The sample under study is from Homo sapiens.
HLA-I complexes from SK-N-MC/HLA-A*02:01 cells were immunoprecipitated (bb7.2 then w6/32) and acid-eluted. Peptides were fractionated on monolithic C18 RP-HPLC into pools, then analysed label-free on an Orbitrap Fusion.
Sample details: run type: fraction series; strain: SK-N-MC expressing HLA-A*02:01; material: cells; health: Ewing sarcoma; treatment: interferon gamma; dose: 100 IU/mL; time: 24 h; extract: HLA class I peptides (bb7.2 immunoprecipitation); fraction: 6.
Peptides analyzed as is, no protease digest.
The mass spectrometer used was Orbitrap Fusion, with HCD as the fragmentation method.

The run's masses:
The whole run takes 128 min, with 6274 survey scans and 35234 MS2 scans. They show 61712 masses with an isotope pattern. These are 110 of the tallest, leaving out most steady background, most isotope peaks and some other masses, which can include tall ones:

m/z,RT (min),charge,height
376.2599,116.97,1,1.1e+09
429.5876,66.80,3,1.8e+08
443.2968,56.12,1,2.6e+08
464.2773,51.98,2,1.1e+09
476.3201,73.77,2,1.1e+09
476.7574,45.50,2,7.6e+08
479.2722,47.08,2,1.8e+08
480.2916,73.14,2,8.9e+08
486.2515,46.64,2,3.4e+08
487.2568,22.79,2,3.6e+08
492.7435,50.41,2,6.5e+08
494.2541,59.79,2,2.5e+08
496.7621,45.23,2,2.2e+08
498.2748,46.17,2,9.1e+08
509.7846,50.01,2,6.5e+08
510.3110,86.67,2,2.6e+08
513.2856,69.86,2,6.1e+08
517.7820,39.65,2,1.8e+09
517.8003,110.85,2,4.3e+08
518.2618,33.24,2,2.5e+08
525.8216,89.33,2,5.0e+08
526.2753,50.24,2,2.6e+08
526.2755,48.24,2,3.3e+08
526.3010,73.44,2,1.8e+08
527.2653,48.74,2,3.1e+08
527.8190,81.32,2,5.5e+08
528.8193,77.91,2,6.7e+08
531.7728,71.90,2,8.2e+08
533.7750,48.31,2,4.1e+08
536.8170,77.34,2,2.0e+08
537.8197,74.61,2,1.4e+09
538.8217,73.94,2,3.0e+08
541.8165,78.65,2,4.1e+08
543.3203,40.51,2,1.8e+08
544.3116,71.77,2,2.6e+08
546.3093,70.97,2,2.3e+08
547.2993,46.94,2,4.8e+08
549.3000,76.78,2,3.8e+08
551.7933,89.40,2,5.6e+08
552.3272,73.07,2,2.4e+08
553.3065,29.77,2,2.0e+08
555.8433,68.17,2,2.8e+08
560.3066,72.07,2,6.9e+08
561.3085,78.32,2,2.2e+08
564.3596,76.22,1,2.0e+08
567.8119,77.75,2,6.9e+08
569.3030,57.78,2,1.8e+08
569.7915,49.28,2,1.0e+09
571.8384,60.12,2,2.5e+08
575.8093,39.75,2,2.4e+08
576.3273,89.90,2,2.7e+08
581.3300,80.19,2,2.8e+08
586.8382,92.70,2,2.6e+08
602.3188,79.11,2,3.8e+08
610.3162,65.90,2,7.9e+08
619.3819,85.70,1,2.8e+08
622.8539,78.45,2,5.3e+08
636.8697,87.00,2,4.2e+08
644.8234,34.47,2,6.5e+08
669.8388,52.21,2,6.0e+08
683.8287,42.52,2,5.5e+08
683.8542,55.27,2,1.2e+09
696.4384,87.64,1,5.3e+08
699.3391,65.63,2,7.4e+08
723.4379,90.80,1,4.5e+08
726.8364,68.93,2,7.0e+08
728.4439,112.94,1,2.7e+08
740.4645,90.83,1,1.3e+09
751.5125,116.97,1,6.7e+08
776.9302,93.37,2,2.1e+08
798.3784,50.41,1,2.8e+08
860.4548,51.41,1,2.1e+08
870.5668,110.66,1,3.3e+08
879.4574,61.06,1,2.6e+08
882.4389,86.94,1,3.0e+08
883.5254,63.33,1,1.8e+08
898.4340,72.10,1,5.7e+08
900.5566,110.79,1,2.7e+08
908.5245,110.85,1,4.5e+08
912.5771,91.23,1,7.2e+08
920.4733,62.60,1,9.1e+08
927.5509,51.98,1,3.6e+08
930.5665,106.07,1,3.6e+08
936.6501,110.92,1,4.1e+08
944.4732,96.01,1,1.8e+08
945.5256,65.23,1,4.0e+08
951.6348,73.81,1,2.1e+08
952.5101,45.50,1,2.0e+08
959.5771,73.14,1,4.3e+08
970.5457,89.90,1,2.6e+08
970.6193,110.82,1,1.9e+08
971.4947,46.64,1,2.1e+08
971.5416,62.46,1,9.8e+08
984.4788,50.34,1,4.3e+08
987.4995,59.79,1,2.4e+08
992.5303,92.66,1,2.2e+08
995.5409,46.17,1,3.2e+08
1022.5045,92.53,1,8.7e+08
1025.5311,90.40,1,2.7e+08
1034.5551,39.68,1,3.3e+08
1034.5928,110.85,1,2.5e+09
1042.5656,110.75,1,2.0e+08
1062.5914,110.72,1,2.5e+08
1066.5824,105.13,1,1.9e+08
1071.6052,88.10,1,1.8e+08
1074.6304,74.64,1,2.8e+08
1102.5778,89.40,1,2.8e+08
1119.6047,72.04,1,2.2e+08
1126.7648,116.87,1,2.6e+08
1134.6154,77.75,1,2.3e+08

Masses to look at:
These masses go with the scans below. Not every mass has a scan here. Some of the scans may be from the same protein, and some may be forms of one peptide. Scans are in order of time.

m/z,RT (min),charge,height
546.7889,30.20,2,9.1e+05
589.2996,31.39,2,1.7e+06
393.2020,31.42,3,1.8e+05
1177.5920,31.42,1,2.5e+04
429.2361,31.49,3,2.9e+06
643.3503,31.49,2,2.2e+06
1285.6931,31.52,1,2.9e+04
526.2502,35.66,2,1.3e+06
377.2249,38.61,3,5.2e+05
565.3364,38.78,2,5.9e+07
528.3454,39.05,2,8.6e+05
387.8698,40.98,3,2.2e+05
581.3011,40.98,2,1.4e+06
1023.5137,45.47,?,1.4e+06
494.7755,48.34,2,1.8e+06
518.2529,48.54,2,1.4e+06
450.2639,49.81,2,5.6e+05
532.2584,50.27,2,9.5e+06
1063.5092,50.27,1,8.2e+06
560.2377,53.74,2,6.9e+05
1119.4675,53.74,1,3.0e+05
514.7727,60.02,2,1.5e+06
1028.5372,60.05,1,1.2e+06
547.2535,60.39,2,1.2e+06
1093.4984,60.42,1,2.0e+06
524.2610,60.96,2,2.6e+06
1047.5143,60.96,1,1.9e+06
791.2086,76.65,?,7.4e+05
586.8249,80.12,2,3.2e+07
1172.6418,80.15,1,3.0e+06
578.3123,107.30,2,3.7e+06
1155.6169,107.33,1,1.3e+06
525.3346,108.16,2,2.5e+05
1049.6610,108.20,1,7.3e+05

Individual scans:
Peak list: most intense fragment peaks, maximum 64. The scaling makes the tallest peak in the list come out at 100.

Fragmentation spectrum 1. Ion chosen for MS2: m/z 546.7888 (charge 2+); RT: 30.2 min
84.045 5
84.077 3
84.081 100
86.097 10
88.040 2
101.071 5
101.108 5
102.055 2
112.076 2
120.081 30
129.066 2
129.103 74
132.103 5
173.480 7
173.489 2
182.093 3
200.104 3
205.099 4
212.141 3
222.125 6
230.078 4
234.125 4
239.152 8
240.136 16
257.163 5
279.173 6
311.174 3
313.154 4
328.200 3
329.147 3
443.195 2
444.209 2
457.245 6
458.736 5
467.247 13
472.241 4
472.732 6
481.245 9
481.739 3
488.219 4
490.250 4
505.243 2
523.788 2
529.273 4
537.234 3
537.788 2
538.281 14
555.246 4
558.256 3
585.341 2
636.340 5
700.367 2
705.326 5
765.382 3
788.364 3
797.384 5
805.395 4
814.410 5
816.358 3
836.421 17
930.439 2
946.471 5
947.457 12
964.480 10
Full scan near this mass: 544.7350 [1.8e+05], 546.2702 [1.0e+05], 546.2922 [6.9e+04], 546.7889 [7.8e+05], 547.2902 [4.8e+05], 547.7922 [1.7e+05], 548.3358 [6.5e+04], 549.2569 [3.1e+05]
Peaks accounted for:
132.103: y1
279.173: y2
636.340: y5
765.382: y6
836.421: y7
964.480: y8
257.163: b2
328.200: b3
457.245: b4
585.341: b5
700.367: b6
814.410: b7
481.245: b8^2
946.471: y8-18
947.457: y8-17
239.152: b2-18
240.136: b2-17
311.174: b3-17
797.384: b7-17
472.241: b8-18^2
472.732: b8-17^2
101.108: a1
537.788: precursor-18^2
538.281: precursor-17^2
329.147: internal-QAE
444.209: internal-AEKD
505.243: internal-KDNF
84.045: imm. E-18
84.081: imm. K-17
86.097: imm. L/I
88.040: imm. D
101.071: imm. Q
102.055: imm. E
120.081: imm. F
Interpretation: KQAEKDNFL (high, 99%)
Protein: Large subunit GTPase 1 homolog (LSG1, Q9H089)

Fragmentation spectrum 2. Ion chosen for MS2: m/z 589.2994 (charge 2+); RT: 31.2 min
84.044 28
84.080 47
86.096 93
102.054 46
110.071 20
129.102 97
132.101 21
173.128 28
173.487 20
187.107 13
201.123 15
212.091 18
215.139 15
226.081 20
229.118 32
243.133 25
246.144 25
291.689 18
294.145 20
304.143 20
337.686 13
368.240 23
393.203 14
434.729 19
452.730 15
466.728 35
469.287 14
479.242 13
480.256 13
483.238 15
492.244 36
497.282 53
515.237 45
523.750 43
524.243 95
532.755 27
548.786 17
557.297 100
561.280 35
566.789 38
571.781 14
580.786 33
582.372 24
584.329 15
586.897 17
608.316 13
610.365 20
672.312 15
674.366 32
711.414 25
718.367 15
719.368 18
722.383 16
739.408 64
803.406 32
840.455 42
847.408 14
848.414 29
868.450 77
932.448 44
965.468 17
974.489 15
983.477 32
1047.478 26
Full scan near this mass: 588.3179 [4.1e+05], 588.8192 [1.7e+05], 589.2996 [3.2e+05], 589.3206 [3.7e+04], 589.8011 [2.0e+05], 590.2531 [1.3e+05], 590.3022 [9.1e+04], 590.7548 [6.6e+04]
Peaks accounted for:
132.101: y1
246.144: y2
304.143: b2
561.280: b4
674.366: b5
337.686: b5^2
803.406: b6
932.448: b7
466.728: b7^2
523.750: b8^2
229.118: y2-17
368.240: b3-64
497.282: b4-64
610.365: b5-64
739.408: b6-64
393.203: b6-18^2
868.450: b7-64
515.237: b8-17^2
557.297: precursor-64^2
580.786: precursor-17^2
84.044: imm. E-18
84.080: imm. K-17
86.096: imm. L/I
102.054: imm. E
Interpretation: RM[+15.9949]KELEENL (high, 99%)
Protein: Ataxin-10 (ATXN10, Q9UBB4)

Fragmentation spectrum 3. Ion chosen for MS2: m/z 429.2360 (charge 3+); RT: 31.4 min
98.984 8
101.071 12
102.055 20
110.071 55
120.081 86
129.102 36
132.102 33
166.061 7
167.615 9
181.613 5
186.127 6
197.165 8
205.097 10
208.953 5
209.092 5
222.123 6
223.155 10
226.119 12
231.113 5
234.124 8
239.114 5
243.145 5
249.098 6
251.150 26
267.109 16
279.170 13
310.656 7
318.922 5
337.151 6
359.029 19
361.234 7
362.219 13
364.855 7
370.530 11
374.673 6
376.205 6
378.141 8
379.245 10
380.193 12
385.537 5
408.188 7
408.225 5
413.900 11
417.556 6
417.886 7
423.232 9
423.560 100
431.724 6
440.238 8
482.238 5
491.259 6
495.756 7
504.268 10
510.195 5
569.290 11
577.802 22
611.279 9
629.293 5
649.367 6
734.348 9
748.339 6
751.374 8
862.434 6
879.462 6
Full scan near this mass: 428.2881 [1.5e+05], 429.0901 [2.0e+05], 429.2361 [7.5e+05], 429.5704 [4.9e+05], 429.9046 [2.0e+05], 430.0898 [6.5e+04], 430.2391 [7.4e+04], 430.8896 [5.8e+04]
Peaks accounted for:
132.102: y1
279.170: y2
649.367: y5
379.245: b3
751.374: b6
879.462: b7
440.238: b7^2
504.268: b8^2
577.802: b9^2
361.234: b3-18
362.219: b3-17
181.613: b3-17^2
491.259: b4-17
310.656: b5-17^2
734.348: b6-17
862.434: b7-17
431.724: b7-17^2
495.756: b8-17^2
569.290: b9-17^2
423.232: precursor-18^3
423.560: precursor-17^3
223.155: internal-LH-28
239.114: internal-HE-28
243.145: internal-NK
249.098: internal-HE-18
251.150: internal-LH
267.109: internal-HE
380.193: internal-LHE
510.195: internal-HEEN
101.071: imm. Q
102.055: imm. E
110.071: imm. H
120.081: imm. F
Interpretation: KLHEENKQFL (high, 99%)
Protein: Large subunit GTPase 1 homolog (LSG1, Q9H089)

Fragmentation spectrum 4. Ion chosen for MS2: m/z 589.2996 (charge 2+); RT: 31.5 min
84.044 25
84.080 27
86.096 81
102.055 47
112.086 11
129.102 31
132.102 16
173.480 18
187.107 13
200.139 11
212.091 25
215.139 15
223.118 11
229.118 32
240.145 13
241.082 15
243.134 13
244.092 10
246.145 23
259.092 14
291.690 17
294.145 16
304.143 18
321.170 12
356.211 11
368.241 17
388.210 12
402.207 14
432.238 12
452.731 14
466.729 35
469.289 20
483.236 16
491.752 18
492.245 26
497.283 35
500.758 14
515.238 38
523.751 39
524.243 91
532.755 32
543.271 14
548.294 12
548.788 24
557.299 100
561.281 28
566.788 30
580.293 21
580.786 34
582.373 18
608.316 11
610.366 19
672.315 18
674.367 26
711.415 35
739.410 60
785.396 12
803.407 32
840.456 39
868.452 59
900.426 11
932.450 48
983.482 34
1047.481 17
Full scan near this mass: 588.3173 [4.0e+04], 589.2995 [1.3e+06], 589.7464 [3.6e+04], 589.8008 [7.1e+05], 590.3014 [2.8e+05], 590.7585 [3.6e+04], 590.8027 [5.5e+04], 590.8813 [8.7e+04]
The same precursor as scan 2 and at about the same time. The peaks in common include scan 2's b4, b5, b6, b7, b7^2, b8^2, y1 and y2.
Peaks accounted for:
132.102: y1
246.145: y2
304.143: b2
432.238: b3
561.281: b4
674.367: b5
803.407: b6
402.207: b6^2
932.450: b7
466.729: b7^2
523.751: b8^2
229.118: y2-17
240.145: b2-64
368.241: b3-64
497.283: b4-64
543.271: b4-18
610.366: b5-64
739.410: b6-64
785.396: b6-18
868.452: b7-64
515.238: b8-17^2
557.299: precursor-64^2
580.293: precursor-18^2
580.786: precursor-17^2
84.044: imm. E-18
84.080: imm. K-17
86.096: imm. L/I
102.055: imm. E
112.086: imm. R-17
Interpretation: RM[+15.9949]KELEENL (high, 99%)
Protein: Ataxin-10 (ATXN10, Q9UBB4)

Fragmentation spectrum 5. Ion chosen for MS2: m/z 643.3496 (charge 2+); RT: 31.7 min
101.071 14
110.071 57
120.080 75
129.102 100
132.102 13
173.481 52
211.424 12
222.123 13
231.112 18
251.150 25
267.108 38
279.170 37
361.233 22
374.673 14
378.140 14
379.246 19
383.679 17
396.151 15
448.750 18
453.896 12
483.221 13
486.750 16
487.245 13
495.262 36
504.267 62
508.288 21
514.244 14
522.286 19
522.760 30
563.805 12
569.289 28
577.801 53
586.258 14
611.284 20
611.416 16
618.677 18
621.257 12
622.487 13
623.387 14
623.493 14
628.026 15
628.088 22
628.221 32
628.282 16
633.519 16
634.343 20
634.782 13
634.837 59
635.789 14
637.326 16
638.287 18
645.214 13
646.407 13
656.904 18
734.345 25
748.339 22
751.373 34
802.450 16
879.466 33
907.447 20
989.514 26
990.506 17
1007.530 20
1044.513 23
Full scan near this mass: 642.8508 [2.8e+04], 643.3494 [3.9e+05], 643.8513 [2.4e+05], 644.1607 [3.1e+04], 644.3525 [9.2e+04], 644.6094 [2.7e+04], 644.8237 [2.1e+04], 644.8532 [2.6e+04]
The same neutral mass as scan 3, at another charge and at about the same time. Shared peaks include scan 3's b3, b6, b7, b8^2, b9^2, y1 and y2.
Peaks accounted for:
132.102: y1
279.170: y2
907.447: y7
1044.513: y8
522.760: y8^2
379.246: b3
508.288: b4
637.326: b5
751.373: b6
879.466: b7
1007.530: b8
504.267: b8^2
577.801: b9^2
514.244: y8-17^2
361.233: b3-18
734.345: b6-17
989.514: b8-18
990.506: b8-17
495.262: b8-18^2
569.289: b9-17^2
634.343: precursor-18^2
634.837: precursor-17^2
251.150: internal-LH
267.108: internal-HE
378.140: internal-HEE-18
396.151: internal-HEE
101.071: imm. Q
110.071: imm. H
120.080: imm. F
Interpretation: KLHEENKQFL (high, 99%)
Protein: Large subunit GTPase 1 homolog (LSG1, Q9H089)

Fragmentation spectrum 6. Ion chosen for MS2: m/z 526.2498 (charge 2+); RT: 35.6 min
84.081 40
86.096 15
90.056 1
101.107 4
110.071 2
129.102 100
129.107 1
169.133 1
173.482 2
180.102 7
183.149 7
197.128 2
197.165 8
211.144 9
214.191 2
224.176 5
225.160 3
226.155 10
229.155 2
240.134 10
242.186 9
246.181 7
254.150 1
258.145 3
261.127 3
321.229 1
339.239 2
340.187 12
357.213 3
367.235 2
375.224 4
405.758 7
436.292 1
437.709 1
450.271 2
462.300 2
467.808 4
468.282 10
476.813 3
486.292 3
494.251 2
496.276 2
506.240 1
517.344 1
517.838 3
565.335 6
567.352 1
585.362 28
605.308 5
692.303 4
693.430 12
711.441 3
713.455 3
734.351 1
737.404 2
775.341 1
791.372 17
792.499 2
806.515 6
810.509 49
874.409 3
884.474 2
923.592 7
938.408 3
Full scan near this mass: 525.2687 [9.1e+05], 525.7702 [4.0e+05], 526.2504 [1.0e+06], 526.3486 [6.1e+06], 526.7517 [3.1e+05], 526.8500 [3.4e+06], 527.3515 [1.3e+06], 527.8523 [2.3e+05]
Peaks accounted for:
90.056: y1
506.240: y4
605.308: y5
734.351: y6
791.372: y7
938.408: y8
261.127: b2
874.409: y8-64
197.128: b2-64
254.150: b3-64
494.251: precursor-64^2
86.096: imm. L/I
Interpretation: LM[+15.9949]GEVMREA (fairly high, 85%)
Likely interfering peptide: KLPKPLEKV, 2+, precursor 526.35. Ions: b2 242.186, y2 246.181, b3 339.239, y3 375.224, y5 585.362, y6 713.455, b7 806.515, y7 810.509, y8 923.592

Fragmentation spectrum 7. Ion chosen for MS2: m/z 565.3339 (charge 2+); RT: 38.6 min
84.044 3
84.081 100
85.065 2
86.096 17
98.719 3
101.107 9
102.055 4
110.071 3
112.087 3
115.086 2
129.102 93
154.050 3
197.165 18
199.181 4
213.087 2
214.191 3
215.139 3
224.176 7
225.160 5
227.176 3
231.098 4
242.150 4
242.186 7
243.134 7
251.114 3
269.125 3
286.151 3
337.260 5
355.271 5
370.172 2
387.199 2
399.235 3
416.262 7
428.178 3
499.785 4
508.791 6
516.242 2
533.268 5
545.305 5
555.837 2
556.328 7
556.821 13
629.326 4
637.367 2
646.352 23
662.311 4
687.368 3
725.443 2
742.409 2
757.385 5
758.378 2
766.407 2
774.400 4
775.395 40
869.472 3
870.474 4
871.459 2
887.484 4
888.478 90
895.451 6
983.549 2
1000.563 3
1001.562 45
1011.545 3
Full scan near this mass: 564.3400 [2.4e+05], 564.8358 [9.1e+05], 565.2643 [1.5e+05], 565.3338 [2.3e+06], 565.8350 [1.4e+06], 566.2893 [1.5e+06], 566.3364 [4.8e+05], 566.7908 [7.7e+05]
Peaks accounted for:
416.262: y3
545.305: y4
646.352: y5
775.395: y6
888.478: y7
1001.562: y8
242.186: b2
355.271: b3
499.785: b8^2
242.150: y2-18
243.134: y2-17
399.235: y3-17
629.326: y5-17
757.385: y6-18
870.474: y7-18
871.459: y7-17
983.549: y8-18
224.176: b2-18
225.160: b2-17
337.260: b3-18
101.107: a1
214.191: a2
556.328: precursor-18^2
556.821: precursor-17^2
199.181: internal-LL-28
213.087: internal-ET-18
227.176: internal-LL
231.098: internal-ET
286.151: internal-ER
387.199: internal-TER
516.242: internal-ETER
84.044: imm. E-18
84.081: imm. K-17
86.096: imm. L/I
102.055: imm. E
112.087: imm. R-17
Interpretation: KLLETERQL (high, 99%)
Protein: Early endosome antigen 1 (EEA1, Q15075)
Likely interfering peptide: KLLSPSNEKL, 2+, precursor 564.84. Ions: y6 687.368, y7 774.400, b8 869.472, y8 887.484, y9 1000.563

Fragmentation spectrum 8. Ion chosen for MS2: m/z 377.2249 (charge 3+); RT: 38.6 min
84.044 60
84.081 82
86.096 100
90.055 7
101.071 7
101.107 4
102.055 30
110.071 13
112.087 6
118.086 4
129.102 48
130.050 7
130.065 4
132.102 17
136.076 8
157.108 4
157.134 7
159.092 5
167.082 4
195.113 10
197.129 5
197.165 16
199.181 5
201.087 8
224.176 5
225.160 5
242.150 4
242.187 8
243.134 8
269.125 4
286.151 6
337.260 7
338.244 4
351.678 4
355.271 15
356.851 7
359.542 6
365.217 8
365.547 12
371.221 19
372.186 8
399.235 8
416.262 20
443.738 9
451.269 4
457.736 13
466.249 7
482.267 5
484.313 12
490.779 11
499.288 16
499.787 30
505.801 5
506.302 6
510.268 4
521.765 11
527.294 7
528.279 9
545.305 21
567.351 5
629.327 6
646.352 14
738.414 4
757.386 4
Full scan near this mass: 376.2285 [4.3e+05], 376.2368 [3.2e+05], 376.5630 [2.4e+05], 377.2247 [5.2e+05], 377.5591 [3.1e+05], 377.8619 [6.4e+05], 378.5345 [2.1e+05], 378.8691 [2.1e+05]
Same neutral mass as scan 7, in a different charge state and at about the same time. The peaks in common include scan 7's b2, b3, b8^2, y3, y4 and y5.
Peaks accounted for:
132.102: y1
416.262: y3
545.305: y4
646.352: y5
242.187: b2
355.271: b3
484.313: b4
499.787: b8^2
242.150: y2-18
243.134: y2-17
399.235: y3-17
527.294: y4-18
528.279: y4-17
629.327: y5-17
757.386: y6-18
224.176: b2-18
225.160: b2-17
337.260: b3-18
338.244: b3-17
567.351: b5-18
490.779: b8-18^2
101.107: a1
371.221: precursor-18^3
286.151: internal-ER
84.044: imm. E-18
84.081: imm. K-17
86.096: imm. L/I
101.071: imm. Q
102.055: imm. E
112.087: imm. R-17
Interpretation: KLLETERQL (high, 99%)
Protein: Early endosome antigen 1 (EEA1, Q15075)

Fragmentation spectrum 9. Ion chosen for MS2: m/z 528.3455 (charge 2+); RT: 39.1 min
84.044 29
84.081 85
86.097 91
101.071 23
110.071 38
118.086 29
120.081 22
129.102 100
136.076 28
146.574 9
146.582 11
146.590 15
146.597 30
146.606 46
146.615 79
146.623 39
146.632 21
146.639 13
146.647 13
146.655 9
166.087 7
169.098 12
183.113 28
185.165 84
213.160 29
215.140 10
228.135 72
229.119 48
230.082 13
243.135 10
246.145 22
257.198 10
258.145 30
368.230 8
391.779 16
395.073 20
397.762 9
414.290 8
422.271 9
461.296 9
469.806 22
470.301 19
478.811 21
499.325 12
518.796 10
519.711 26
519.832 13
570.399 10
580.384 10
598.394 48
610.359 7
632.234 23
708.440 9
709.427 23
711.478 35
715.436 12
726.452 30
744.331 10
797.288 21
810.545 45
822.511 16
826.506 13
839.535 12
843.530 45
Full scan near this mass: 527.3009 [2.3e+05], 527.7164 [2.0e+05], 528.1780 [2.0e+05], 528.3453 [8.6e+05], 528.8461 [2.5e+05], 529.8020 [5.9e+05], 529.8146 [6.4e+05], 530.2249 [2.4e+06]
Peaks accounted for:
118.086: y1
246.145: y2
715.436: y6
843.530: y7
422.271: y7^2
478.811: y8^2
213.160: b2
598.394: b5
711.478: b6
810.545: b7
469.806: b8^2
228.135: y2-18
229.119: y2-17
826.506: y7-17
470.301: y8-17^2
580.384: b5-18
461.296: b8-17^2
185.165: a2
570.399: a5
519.832: precursor-17^2
499.325: internal-LKKE
84.044: imm. E-18
84.081: imm. K-17
86.097: imm. L/I
101.071: imm. Q
Interpretation: VLKKELVQV (high, 99%)
Protein: Early endosome antigen 1 (EEA1, Q15075)

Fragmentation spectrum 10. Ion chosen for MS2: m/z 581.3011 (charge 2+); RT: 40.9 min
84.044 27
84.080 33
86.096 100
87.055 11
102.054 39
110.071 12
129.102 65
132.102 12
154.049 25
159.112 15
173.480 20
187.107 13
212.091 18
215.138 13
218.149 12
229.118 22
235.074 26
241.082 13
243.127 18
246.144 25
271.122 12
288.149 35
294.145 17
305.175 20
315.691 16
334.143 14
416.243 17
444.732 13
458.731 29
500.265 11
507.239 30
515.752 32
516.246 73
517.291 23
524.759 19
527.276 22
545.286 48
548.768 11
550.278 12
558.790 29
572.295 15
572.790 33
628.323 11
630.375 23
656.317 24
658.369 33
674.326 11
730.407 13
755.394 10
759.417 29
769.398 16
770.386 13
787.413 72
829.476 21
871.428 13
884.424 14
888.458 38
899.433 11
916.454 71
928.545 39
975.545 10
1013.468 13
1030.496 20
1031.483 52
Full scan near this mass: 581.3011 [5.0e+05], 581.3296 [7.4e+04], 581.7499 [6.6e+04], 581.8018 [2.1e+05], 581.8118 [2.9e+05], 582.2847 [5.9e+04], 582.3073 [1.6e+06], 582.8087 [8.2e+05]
Against scan 2, the neutral mass is about 16.00 Da lighter. Shared peaks include scan 2's y1 and y2. Shifted by that mass: that scan's b2 to 288.149, b4 to 545.286, b5 to 658.369, b6 to 787.413, b7 to 916.454.
Peaks accounted for:
132.102: y1
246.144: y2
288.149: b2
416.243: b3
545.286: b4
658.369: b5
787.413: b6
916.454: b7
458.731: b7^2
1030.496: b8
515.752: b8^2
229.118: y2-17
271.122: b2-17
527.276: b4-18
769.398: b6-18
770.386: b6-17
899.433: b7-17
1013.468: b8-17
507.239: b8-17^2
517.291: a4
630.375: a5
759.417: a6
888.458: a7
572.295: precursor-18^2
572.790: precursor-17^2
84.044: imm. E-18
84.080: imm. K-17
86.096: imm. L/I
87.055: imm. N
102.054: imm. E
Interpretation: RMKELEENL (high, 99%)
Protein: Ataxin-10 (ATXN10, Q9UBB4)
Likely interfering peptide: SM[+15.9949]VVQDGIVKA, 2+, precursor 581.81. Ions: y2 218.149, b2 235.074, b3 334.143, y7 730.407, y8 829.476, y9 928.545

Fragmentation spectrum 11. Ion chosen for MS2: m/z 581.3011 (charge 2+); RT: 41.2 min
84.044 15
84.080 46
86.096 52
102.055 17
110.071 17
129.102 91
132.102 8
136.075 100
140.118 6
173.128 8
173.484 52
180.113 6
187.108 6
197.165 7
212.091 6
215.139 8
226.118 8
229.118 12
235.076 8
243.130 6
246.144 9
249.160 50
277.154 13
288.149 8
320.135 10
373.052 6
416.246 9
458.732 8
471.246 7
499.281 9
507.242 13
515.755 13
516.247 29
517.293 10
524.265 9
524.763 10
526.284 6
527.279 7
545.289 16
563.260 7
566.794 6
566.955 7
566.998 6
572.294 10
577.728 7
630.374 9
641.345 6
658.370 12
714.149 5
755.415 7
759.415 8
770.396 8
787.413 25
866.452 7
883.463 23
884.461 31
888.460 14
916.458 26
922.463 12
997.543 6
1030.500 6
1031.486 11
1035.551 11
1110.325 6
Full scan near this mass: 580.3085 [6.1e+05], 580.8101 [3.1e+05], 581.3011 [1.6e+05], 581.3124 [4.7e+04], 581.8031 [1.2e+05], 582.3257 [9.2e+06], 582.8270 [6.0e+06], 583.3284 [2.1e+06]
The same precursor as scan 10 and at about the same time. Recurring here: scan 10's b5, b6, b7, b7^2, b8, b8^2, y1 and y2.
Peaks accounted for:
132.102: y1
246.144: y2
288.149: b2
416.246: b3
545.289: b4
658.370: b5
787.413: b6
916.458: b7
458.732: b7^2
1030.500: b8
515.755: b8^2
229.118: y2-17
527.279: b4-18
641.345: b5-17
507.242: b8-17^2
517.293: a4
630.374: a5
759.415: a6
888.460: a7
572.294: precursor-18^2
84.044: imm. E-18
84.080: imm. K-17
86.096: imm. L/I
102.055: imm. E
Interpretation: RMKELEENL (high, 99%)
Protein: Ataxin-10 (ATXN10, Q9UBB4)

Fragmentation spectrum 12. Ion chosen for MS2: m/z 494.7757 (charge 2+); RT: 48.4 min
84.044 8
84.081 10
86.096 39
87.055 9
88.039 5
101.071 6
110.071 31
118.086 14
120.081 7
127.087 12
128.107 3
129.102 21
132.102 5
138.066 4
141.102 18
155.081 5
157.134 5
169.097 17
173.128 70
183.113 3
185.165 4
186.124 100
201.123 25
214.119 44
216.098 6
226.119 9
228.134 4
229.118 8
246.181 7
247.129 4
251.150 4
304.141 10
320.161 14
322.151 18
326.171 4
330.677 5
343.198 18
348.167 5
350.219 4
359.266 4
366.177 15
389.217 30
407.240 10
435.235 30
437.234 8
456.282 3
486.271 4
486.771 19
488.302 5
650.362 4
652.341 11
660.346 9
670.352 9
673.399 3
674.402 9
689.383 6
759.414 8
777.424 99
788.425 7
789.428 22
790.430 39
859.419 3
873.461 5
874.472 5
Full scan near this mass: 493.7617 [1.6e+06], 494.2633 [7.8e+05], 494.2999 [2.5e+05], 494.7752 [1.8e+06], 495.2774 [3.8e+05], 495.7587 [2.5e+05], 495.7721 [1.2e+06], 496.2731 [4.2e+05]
Peaks accounted for:
132.102: y1
673.399: y6
788.425: y7
201.123: b2
183.113: b2-18
173.128: a2
486.271: precursor-17^2
84.044: imm. Q-17
86.096: imm. L/I
88.039: imm. D
101.071: imm. Q
Interpretation: SLDSVQRAL (low, 45%)
Protein: Zinc finger protein 620 (ZNF620, Q6ZNG0), if the peptide is right
Likely interfering peptide: NVPSHLPQV, 2+, precursor 495.77. Ions: y1 118.086, b2 214.119, y3 343.198, y4 456.282, y7 777.424, b8 873.461

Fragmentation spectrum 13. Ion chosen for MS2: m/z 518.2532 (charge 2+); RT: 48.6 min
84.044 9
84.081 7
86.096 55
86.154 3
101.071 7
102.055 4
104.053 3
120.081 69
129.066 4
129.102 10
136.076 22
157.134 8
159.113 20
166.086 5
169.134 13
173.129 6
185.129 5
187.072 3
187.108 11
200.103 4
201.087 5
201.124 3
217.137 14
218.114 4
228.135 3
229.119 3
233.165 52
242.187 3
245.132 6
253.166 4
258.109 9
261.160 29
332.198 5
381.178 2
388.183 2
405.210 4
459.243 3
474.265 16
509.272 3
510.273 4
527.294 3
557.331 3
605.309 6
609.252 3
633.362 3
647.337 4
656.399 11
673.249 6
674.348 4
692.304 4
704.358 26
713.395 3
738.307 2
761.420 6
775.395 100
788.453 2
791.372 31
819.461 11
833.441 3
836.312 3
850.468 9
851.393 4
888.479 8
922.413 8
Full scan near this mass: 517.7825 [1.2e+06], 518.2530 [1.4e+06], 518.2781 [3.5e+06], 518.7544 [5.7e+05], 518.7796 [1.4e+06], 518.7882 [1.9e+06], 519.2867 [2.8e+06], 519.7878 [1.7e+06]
Peaks accounted for:
605.309: y5
791.372: y7
922.413: y8
245.132: b2
217.137: a2
84.044: imm. E-18
86.096: imm. L/I
102.055: imm. E
104.053: imm. M
Interpretation: IMGEAMERV (fairly high, 85%)
Protein: Threonine--tRNA ligase 1, cytoplasmic (TARS1, P26639)
Likely interfering peptide: FLAGEIRET, 2+, precursor 518.28. Ions: b2 261.160, b3 332.198, y3 405.210, y5 647.337, y6 704.358, y7 775.395, y8 888.479

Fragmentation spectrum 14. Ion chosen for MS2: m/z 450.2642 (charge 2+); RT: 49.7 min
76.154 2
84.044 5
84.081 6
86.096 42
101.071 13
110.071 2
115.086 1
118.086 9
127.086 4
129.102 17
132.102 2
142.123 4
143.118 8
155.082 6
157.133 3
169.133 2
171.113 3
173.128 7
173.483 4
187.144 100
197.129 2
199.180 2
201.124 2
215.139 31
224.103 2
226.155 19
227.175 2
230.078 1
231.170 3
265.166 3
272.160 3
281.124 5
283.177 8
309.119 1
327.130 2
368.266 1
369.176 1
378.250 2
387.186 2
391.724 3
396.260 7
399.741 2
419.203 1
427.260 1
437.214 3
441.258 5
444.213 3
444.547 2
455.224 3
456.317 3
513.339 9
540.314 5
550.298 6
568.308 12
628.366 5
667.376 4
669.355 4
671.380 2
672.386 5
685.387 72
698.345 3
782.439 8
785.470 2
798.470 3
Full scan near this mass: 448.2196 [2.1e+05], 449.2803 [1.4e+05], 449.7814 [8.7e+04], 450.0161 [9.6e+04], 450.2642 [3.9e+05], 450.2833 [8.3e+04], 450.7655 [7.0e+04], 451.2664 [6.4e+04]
Peaks accounted for:
118.086: y1
215.139: y2
272.160: y3
387.186: y4
444.213: y5
456.317: b4
513.339: b5
628.366: b6
685.387: b7
782.439: b8
391.724: b8^2
197.129: y2-18
369.176: y4-18
667.376: b7-18
441.258: precursor-18^2
230.078: internal-GDG
327.130: internal-GDGP
84.081: imm. K-17
86.096: imm. L/I
Interpretation: KTLLGDGPV (high, 99%)
Protein: Rho GDP-dissociation inhibitor 2 (ARHGDIB, P52566)

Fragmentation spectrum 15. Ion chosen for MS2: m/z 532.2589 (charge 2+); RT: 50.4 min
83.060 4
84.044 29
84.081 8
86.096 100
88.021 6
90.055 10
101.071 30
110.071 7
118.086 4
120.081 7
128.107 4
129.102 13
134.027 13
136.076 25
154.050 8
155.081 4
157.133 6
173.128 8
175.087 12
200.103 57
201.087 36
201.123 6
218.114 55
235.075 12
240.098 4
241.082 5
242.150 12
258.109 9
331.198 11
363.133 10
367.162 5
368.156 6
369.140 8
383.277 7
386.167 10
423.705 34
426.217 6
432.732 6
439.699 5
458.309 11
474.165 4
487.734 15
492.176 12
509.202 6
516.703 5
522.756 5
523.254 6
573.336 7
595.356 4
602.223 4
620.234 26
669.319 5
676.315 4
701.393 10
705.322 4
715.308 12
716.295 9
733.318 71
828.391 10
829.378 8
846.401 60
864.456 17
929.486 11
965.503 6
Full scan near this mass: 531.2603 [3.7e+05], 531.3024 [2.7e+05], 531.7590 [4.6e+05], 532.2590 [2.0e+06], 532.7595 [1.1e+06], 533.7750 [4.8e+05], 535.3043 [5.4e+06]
Peaks accounted for:
90.055: y1
218.114: y2
331.198: y3
235.075: b2
363.133: b3
492.176: b4
620.234: b5
733.318: b6
846.401: b7
200.103: y2-18
201.087: y2-17
474.165: b4-18
602.223: b5-18
669.319: b6-64
715.308: b6-18
716.295: b6-17
828.391: b7-18
829.378: b7-17
705.322: a6
523.254: precursor-18^2
240.098: internal-QE-18
242.150: internal-QL
258.109: internal-QE
368.156: internal-QEQ-18
386.167: internal-QEQ
84.044: imm. E-18
86.096: imm. L/I
101.071: imm. Q
Interpretation: SM[+15.9949]QEQLIQA (high, 99%)
Protein: Early endosome antigen 1 (EEA1, Q15075)
Likely interfering peptide: VTYQDIRAV, 2+, precursor 532.79. Ions: y1 118.086, b2 201.123, y4 458.309, y5 573.336, y6 701.393, y7 864.456, y8 965.503

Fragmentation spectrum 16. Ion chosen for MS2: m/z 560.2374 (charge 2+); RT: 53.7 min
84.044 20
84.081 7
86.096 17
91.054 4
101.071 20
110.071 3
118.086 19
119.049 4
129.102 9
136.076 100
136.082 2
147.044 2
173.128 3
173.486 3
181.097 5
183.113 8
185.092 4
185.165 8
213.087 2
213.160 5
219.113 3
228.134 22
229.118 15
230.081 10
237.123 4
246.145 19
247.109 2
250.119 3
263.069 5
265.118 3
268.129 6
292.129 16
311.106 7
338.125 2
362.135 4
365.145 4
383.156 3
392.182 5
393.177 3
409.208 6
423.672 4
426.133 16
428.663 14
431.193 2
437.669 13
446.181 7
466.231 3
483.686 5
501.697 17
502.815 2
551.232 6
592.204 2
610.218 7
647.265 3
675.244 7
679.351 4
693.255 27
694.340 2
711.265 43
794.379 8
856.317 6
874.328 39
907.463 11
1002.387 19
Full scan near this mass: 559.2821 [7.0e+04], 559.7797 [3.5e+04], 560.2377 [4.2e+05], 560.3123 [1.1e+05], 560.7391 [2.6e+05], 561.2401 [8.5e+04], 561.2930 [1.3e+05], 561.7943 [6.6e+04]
Peaks accounted for:
118.086: y1
246.145: y2
409.208: y3
694.340: y6
311.106: b2
426.133: b3
610.218: b5
711.265: b6
874.328: b7
1002.387: b8
228.134: y2-18
229.118: y2-17
392.182: y3-17
247.109: b2-64
362.135: b3-64
592.204: b5-18
647.265: b6-64
693.255: b6-18
856.317: b7-18
551.232: precursor-18^2
185.092: internal-PS
213.087: internal-DP
237.123: internal-TY-28
263.069: internal-M[+15.9949]D
265.118: internal-TY
292.129: internal-YQ
393.177: internal-TYQ
84.044: imm. Q-17
101.071: imm. Q
136.076: imm. Y
Interpretation: YM[+15.9949]DPSTYQV (high, 99%)
Protein: Probable UDP-sugar transporter protein SLC35A4 (SLC35A4, Q96G79)

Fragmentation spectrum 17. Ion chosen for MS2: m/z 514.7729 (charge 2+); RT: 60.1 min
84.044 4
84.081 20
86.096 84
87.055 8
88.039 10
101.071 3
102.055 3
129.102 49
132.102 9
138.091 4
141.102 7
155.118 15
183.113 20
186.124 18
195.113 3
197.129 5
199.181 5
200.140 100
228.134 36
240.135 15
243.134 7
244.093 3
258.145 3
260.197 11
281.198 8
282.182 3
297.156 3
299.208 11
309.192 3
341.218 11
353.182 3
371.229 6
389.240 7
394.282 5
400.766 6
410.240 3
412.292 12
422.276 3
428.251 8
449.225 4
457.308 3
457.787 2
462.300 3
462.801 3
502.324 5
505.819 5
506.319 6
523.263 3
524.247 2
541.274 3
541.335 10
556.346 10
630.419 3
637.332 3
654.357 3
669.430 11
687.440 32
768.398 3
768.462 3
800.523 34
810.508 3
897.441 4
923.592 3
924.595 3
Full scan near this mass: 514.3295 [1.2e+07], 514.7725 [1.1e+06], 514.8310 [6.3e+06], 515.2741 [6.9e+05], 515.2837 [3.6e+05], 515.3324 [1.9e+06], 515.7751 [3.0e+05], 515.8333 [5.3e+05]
Peaks accounted for:
132.102: y1
541.274: b5
654.357: b6
768.398: b7
897.441: b8
243.134: y2-18
353.182: b3-17
523.263: b5-18
524.247: b5-17
637.332: b6-17
101.071: a1
84.044: imm. E-18
86.096: imm. L/I
87.055: imm. N
102.055: imm. E
Interpretation: QLQGNINEL (fairly high, 95%)
Protein: Early endosome antigen 1 (EEA1, Q15075)
Likely interfering peptide: NLIGKIEKL, 2+, precursor 514.33. Ions: b2 228.134, y2 260.197, b3 341.218, y3 389.240, y4 502.324, y5 630.419, y6 687.440, b7 768.462, y7 800.523

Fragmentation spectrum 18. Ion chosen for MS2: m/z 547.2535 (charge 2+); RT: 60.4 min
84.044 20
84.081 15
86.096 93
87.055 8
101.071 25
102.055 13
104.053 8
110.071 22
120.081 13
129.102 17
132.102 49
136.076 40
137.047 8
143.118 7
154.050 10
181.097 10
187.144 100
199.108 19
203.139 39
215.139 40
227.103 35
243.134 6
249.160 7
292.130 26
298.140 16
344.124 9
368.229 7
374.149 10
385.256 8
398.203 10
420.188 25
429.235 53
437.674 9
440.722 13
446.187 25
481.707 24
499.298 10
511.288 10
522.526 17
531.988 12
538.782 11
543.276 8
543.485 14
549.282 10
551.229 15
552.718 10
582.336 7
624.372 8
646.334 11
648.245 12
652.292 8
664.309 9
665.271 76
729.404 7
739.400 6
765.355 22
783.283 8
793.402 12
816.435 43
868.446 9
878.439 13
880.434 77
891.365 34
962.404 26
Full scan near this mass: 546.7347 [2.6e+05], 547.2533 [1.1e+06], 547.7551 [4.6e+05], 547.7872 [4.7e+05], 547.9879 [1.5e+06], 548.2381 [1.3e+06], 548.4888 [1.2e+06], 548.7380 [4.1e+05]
Peaks accounted for:
132.102: y1
203.139: y2
429.235: y4
543.276: y5
292.130: b2
420.188: b3
551.229: b4
665.271: b5
891.365: b7
962.404: b8
648.245: b5-17
298.140: internal-PEA
374.149: internal-QMN
84.044: imm. E-18
86.096: imm. L/I
87.055: imm. N
101.071: imm. Q
102.055: imm. E
104.053: imm. M
136.076: imm. Y
Interpretation: YQQMNPEAL (high, 99%)
Protein: Transcription factor MafB (MAFB, Q9Y5Q3)
Likely interfering peptide: TLITDGMRSV, 2+, precursor 546.79. Ions: b2 215.139, y5 549.282, y6 664.309, y7 765.355, y8 878.439

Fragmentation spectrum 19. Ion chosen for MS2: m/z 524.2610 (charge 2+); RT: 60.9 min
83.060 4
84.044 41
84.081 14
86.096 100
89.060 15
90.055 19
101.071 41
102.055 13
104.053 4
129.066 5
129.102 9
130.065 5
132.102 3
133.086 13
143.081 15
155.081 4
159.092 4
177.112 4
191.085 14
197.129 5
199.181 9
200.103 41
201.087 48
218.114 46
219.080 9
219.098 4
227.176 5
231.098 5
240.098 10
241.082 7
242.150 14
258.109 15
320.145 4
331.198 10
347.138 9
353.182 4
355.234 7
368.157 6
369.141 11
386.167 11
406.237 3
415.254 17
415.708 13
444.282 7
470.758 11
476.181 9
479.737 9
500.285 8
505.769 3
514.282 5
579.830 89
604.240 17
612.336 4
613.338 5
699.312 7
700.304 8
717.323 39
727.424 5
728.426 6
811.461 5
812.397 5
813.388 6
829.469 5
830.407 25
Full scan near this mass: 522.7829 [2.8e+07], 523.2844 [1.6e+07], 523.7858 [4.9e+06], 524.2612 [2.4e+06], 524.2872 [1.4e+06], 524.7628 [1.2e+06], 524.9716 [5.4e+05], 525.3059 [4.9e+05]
Compared with scan 15, this peptide measures about 16.00 Da lighter. Shared peaks include that scan's y1, y2 and y3. Shifted by that mass: that scan's b2 to 219.080, b3 to 347.138, b4 to 476.181, b5 to 604.240, b6 to 717.323.
Peaks accounted for:
90.055: y1
218.114: y2
331.198: y3
444.282: y4
219.080: b2
347.138: b3
476.181: b4
604.240: b5
717.323: b6
830.407: b7
200.103: y2-18
201.087: y2-17
699.312: b6-18
700.304: b6-17
812.397: b7-18
813.388: b7-17
191.085: a2
199.181: internal-LI-28
227.176: internal-LI
240.098: internal-QE-18
242.150: internal-QL
258.109: internal-QE
355.234: internal-QLI
368.157: internal-QEQ-18
386.167: internal-QEQ
84.044: imm. E-18
86.096: imm. L/I
101.071: imm. Q
102.055: imm. E
104.053: imm. M
Interpretation: SMQEQLIQA (high, 99%)
Protein: Early endosome antigen 1 (EEA1, Q15075)

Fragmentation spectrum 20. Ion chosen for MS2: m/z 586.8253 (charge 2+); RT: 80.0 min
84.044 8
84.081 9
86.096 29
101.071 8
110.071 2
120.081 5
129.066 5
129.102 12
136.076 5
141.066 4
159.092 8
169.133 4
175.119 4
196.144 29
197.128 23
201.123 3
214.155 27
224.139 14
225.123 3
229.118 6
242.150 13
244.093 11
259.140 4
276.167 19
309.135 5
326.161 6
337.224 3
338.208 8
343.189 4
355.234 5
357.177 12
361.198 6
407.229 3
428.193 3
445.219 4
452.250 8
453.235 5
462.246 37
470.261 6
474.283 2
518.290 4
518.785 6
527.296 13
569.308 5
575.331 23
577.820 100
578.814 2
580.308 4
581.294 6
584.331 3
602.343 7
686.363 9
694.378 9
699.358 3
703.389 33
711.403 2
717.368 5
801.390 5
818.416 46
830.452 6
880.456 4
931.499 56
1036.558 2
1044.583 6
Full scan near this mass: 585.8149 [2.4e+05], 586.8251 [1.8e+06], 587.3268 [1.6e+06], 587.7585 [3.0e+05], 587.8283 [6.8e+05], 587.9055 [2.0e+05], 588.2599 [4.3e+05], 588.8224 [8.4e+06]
Peaks accounted for:
276.167: y2
462.246: y3
575.331: y4
703.389: y5
818.416: y6
931.499: y7
1044.583: y8
242.150: b2
355.234: b3
470.261: b4
711.403: b6
527.296: b8^2
259.140: y2-17
445.219: y3-17
686.363: y5-17
343.189: y5-18^2
801.390: y6-17
224.139: b2-18
225.123: b2-17
337.224: b3-18
338.208: b3-17
452.250: b4-18
453.235: b4-17
580.308: b5-18
581.294: b5-17
694.378: b6-17
880.456: b7-17
1036.558: b8-17
518.290: b8-18^2
518.785: b8-17^2
101.071: a1
214.155: a2
577.820: precursor-18^2
201.123: internal-LD-28
229.118: internal-LD
244.093: internal-DQ
357.177: internal-LDQ
584.331: internal-QIWR
84.044: imm. Q-17
86.096: imm. L/I
159.092: imm. W
Interpretation: QLLDQIWRT (high, 99%)
Protein: Cleavage and polyadenylation specificity factor subunit 2 (CPSF2, Q9P2I0)

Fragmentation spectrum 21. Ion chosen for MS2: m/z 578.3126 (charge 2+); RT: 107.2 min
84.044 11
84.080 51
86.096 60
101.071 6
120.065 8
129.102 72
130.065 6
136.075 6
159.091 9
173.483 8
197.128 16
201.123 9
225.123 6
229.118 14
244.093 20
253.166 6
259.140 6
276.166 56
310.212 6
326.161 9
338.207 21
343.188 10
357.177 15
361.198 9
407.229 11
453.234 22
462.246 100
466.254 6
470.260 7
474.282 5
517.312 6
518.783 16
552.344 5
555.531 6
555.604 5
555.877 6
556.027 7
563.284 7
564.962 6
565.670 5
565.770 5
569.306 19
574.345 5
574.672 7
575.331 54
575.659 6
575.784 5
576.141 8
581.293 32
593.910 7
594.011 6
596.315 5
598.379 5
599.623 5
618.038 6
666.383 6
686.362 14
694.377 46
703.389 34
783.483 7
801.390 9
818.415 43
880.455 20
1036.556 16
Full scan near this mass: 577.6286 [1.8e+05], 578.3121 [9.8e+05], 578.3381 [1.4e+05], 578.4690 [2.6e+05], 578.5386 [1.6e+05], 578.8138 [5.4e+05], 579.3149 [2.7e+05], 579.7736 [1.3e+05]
Relative to scan 20, the neutral mass is about 17.03 Da lighter. Shared peaks include scan 20's y2, y3, y4, y5 and y6. Shifted by that mass, divided by the ion's charge: scan 20's b2 to 225.123, b3 to 338.207, b4 to 453.234, b6 to 694.377, b8^2 to 518.783.
Peaks accounted for:
120.065: y1
276.166: y2
462.246: y3
575.331: y4
703.389: y5
818.415: y6
466.254: y7^2
225.123: b2
338.207: b3
453.234: b4
581.293: b5
694.377: b6
880.455: b7
1036.556: b8
518.783: b8^2
259.140: y2-17
686.362: y5-17
343.188: y5-18^2
801.390: y6-17
563.284: b5-18
84.044: a1
197.128: a2
310.212: a3
666.383: a6
569.306: precursor-18^2
201.123: internal-LD-28
229.118: internal-LD
244.093: internal-DQ
357.177: internal-LDQ
470.260: internal-LLDQ
86.096: imm. L/I
101.071: imm. Q
159.091: imm. W
Interpretation: [-17.0265]-QLLDQIWRT (high, 99%)
Protein: Cleavage and polyadenylation specificity factor subunit 2 (CPSF2, Q9P2I0)

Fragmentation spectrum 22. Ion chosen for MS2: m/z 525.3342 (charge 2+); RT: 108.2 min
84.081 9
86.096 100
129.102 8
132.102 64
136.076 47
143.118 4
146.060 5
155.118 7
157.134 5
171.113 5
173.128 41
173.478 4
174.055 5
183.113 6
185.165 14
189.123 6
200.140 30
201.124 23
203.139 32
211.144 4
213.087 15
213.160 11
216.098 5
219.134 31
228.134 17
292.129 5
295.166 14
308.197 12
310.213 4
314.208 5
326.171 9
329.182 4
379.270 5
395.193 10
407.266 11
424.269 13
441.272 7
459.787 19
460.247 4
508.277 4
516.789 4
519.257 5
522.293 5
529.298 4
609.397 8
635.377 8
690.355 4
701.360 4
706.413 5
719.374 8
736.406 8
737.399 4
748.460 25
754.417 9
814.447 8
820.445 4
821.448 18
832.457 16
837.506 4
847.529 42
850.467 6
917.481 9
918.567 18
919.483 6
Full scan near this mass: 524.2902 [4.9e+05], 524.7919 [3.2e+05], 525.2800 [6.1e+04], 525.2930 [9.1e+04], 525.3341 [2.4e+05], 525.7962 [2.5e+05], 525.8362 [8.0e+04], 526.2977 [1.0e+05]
Peaks accounted for:
132.102: y1
203.139: y2
609.397: y6
837.506: y8
213.160: b2
441.272: b4
635.377: b6
748.460: b7
847.529: b8
918.567: b9
706.413: y7-18
185.165: a2
308.197: internal-PPL
310.213: internal-PLV
326.171: internal-LDP
407.266: internal-PPLV
86.096: imm. L/I
Interpretation: VILDPPLVAL (high, 99%)
Protein: Calsyntenin-2 (CLSTN2, Q9H4D0)

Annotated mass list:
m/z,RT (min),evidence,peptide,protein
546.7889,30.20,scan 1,KQAEKDNFL,LSG1
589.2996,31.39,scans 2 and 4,RM[+15.9949]KELEENL,ATXN10
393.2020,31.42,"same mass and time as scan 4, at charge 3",RM[+15.9949]KELEENL,ATXN10
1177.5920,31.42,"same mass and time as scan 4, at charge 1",RM[+15.9949]KELEENL,ATXN10
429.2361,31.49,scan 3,KLHEENKQFL,LSG1
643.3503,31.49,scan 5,KLHEENKQFL,LSG1
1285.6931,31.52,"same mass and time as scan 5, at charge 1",KLHEENKQFL,LSG1
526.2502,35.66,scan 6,LM[+15.9949]GEVMREA,-
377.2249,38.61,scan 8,KLLETERQL,EEA1
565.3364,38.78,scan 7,KLLETERQL,EEA1
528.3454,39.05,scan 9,VLKKELVQV,EEA1
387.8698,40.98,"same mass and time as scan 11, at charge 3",RMKELEENL,ATXN10
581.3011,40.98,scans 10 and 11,RMKELEENL,ATXN10
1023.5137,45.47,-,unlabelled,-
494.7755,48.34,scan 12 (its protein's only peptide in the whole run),SLDSVQRAL (only a guess),"ZNF620, if the peptide is right (rests on one peptide)"
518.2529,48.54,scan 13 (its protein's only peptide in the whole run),IMGEAMERV,TARS1 (rests on one peptide)
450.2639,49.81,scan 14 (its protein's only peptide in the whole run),KTLLGDGPV,ARHGDIB (rests on one peptide)
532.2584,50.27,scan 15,SM[+15.9949]QEQLIQA,EEA1
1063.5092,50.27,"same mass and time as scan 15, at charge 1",SM[+15.9949]QEQLIQA,EEA1
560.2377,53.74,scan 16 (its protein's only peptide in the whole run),YM[+15.9949]DPSTYQV,SLC35A4 (rests on one peptide)
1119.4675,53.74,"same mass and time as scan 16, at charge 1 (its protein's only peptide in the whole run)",YM[+15.9949]DPSTYQV,SLC35A4 (rests on one peptide)
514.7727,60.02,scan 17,QLQGNINEL,EEA1
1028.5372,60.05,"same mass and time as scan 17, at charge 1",QLQGNINEL,EEA1
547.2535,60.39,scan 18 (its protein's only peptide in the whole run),YQQMNPEAL,MAFB (rests on one peptide)
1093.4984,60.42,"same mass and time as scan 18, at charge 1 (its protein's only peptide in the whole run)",YQQMNPEAL,MAFB (rests on one peptide)
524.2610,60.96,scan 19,SMQEQLIQA,EEA1
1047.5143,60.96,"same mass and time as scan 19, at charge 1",SMQEQLIQA,EEA1
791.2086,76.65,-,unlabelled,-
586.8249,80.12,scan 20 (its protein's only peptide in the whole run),QLLDQIWRT,CPSF2 (rests on one peptide)
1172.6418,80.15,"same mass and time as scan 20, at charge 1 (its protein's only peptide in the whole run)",QLLDQIWRT,CPSF2 (rests on one peptide)
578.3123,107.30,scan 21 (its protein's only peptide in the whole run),[-17.0265]-QLLDQIWRT,CPSF2 (rests on one peptide)
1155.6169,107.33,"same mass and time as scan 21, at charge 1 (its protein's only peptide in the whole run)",[-17.0265]-QLLDQIWRT,CPSF2 (rests on one peptide)
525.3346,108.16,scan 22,VILDPPLVAL,CLSTN2
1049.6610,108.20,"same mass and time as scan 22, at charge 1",VILDPPLVAL,CLSTN2

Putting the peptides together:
- Scans 1, 3 and 5: 2 peptides of Large subunit GTPase 1 homolog (LSG1, Q9H089). These scans cover residues 102-111 and 129-137 of its 658 residues.
- Scans 7, 8, 9, 15, 17 and 19: 4 peptides of Early endosome antigen 1 (EEA1, Q15075). These scans cover residues 225-233, 422-430, 935-943 and 956-964 of its 1411 residues.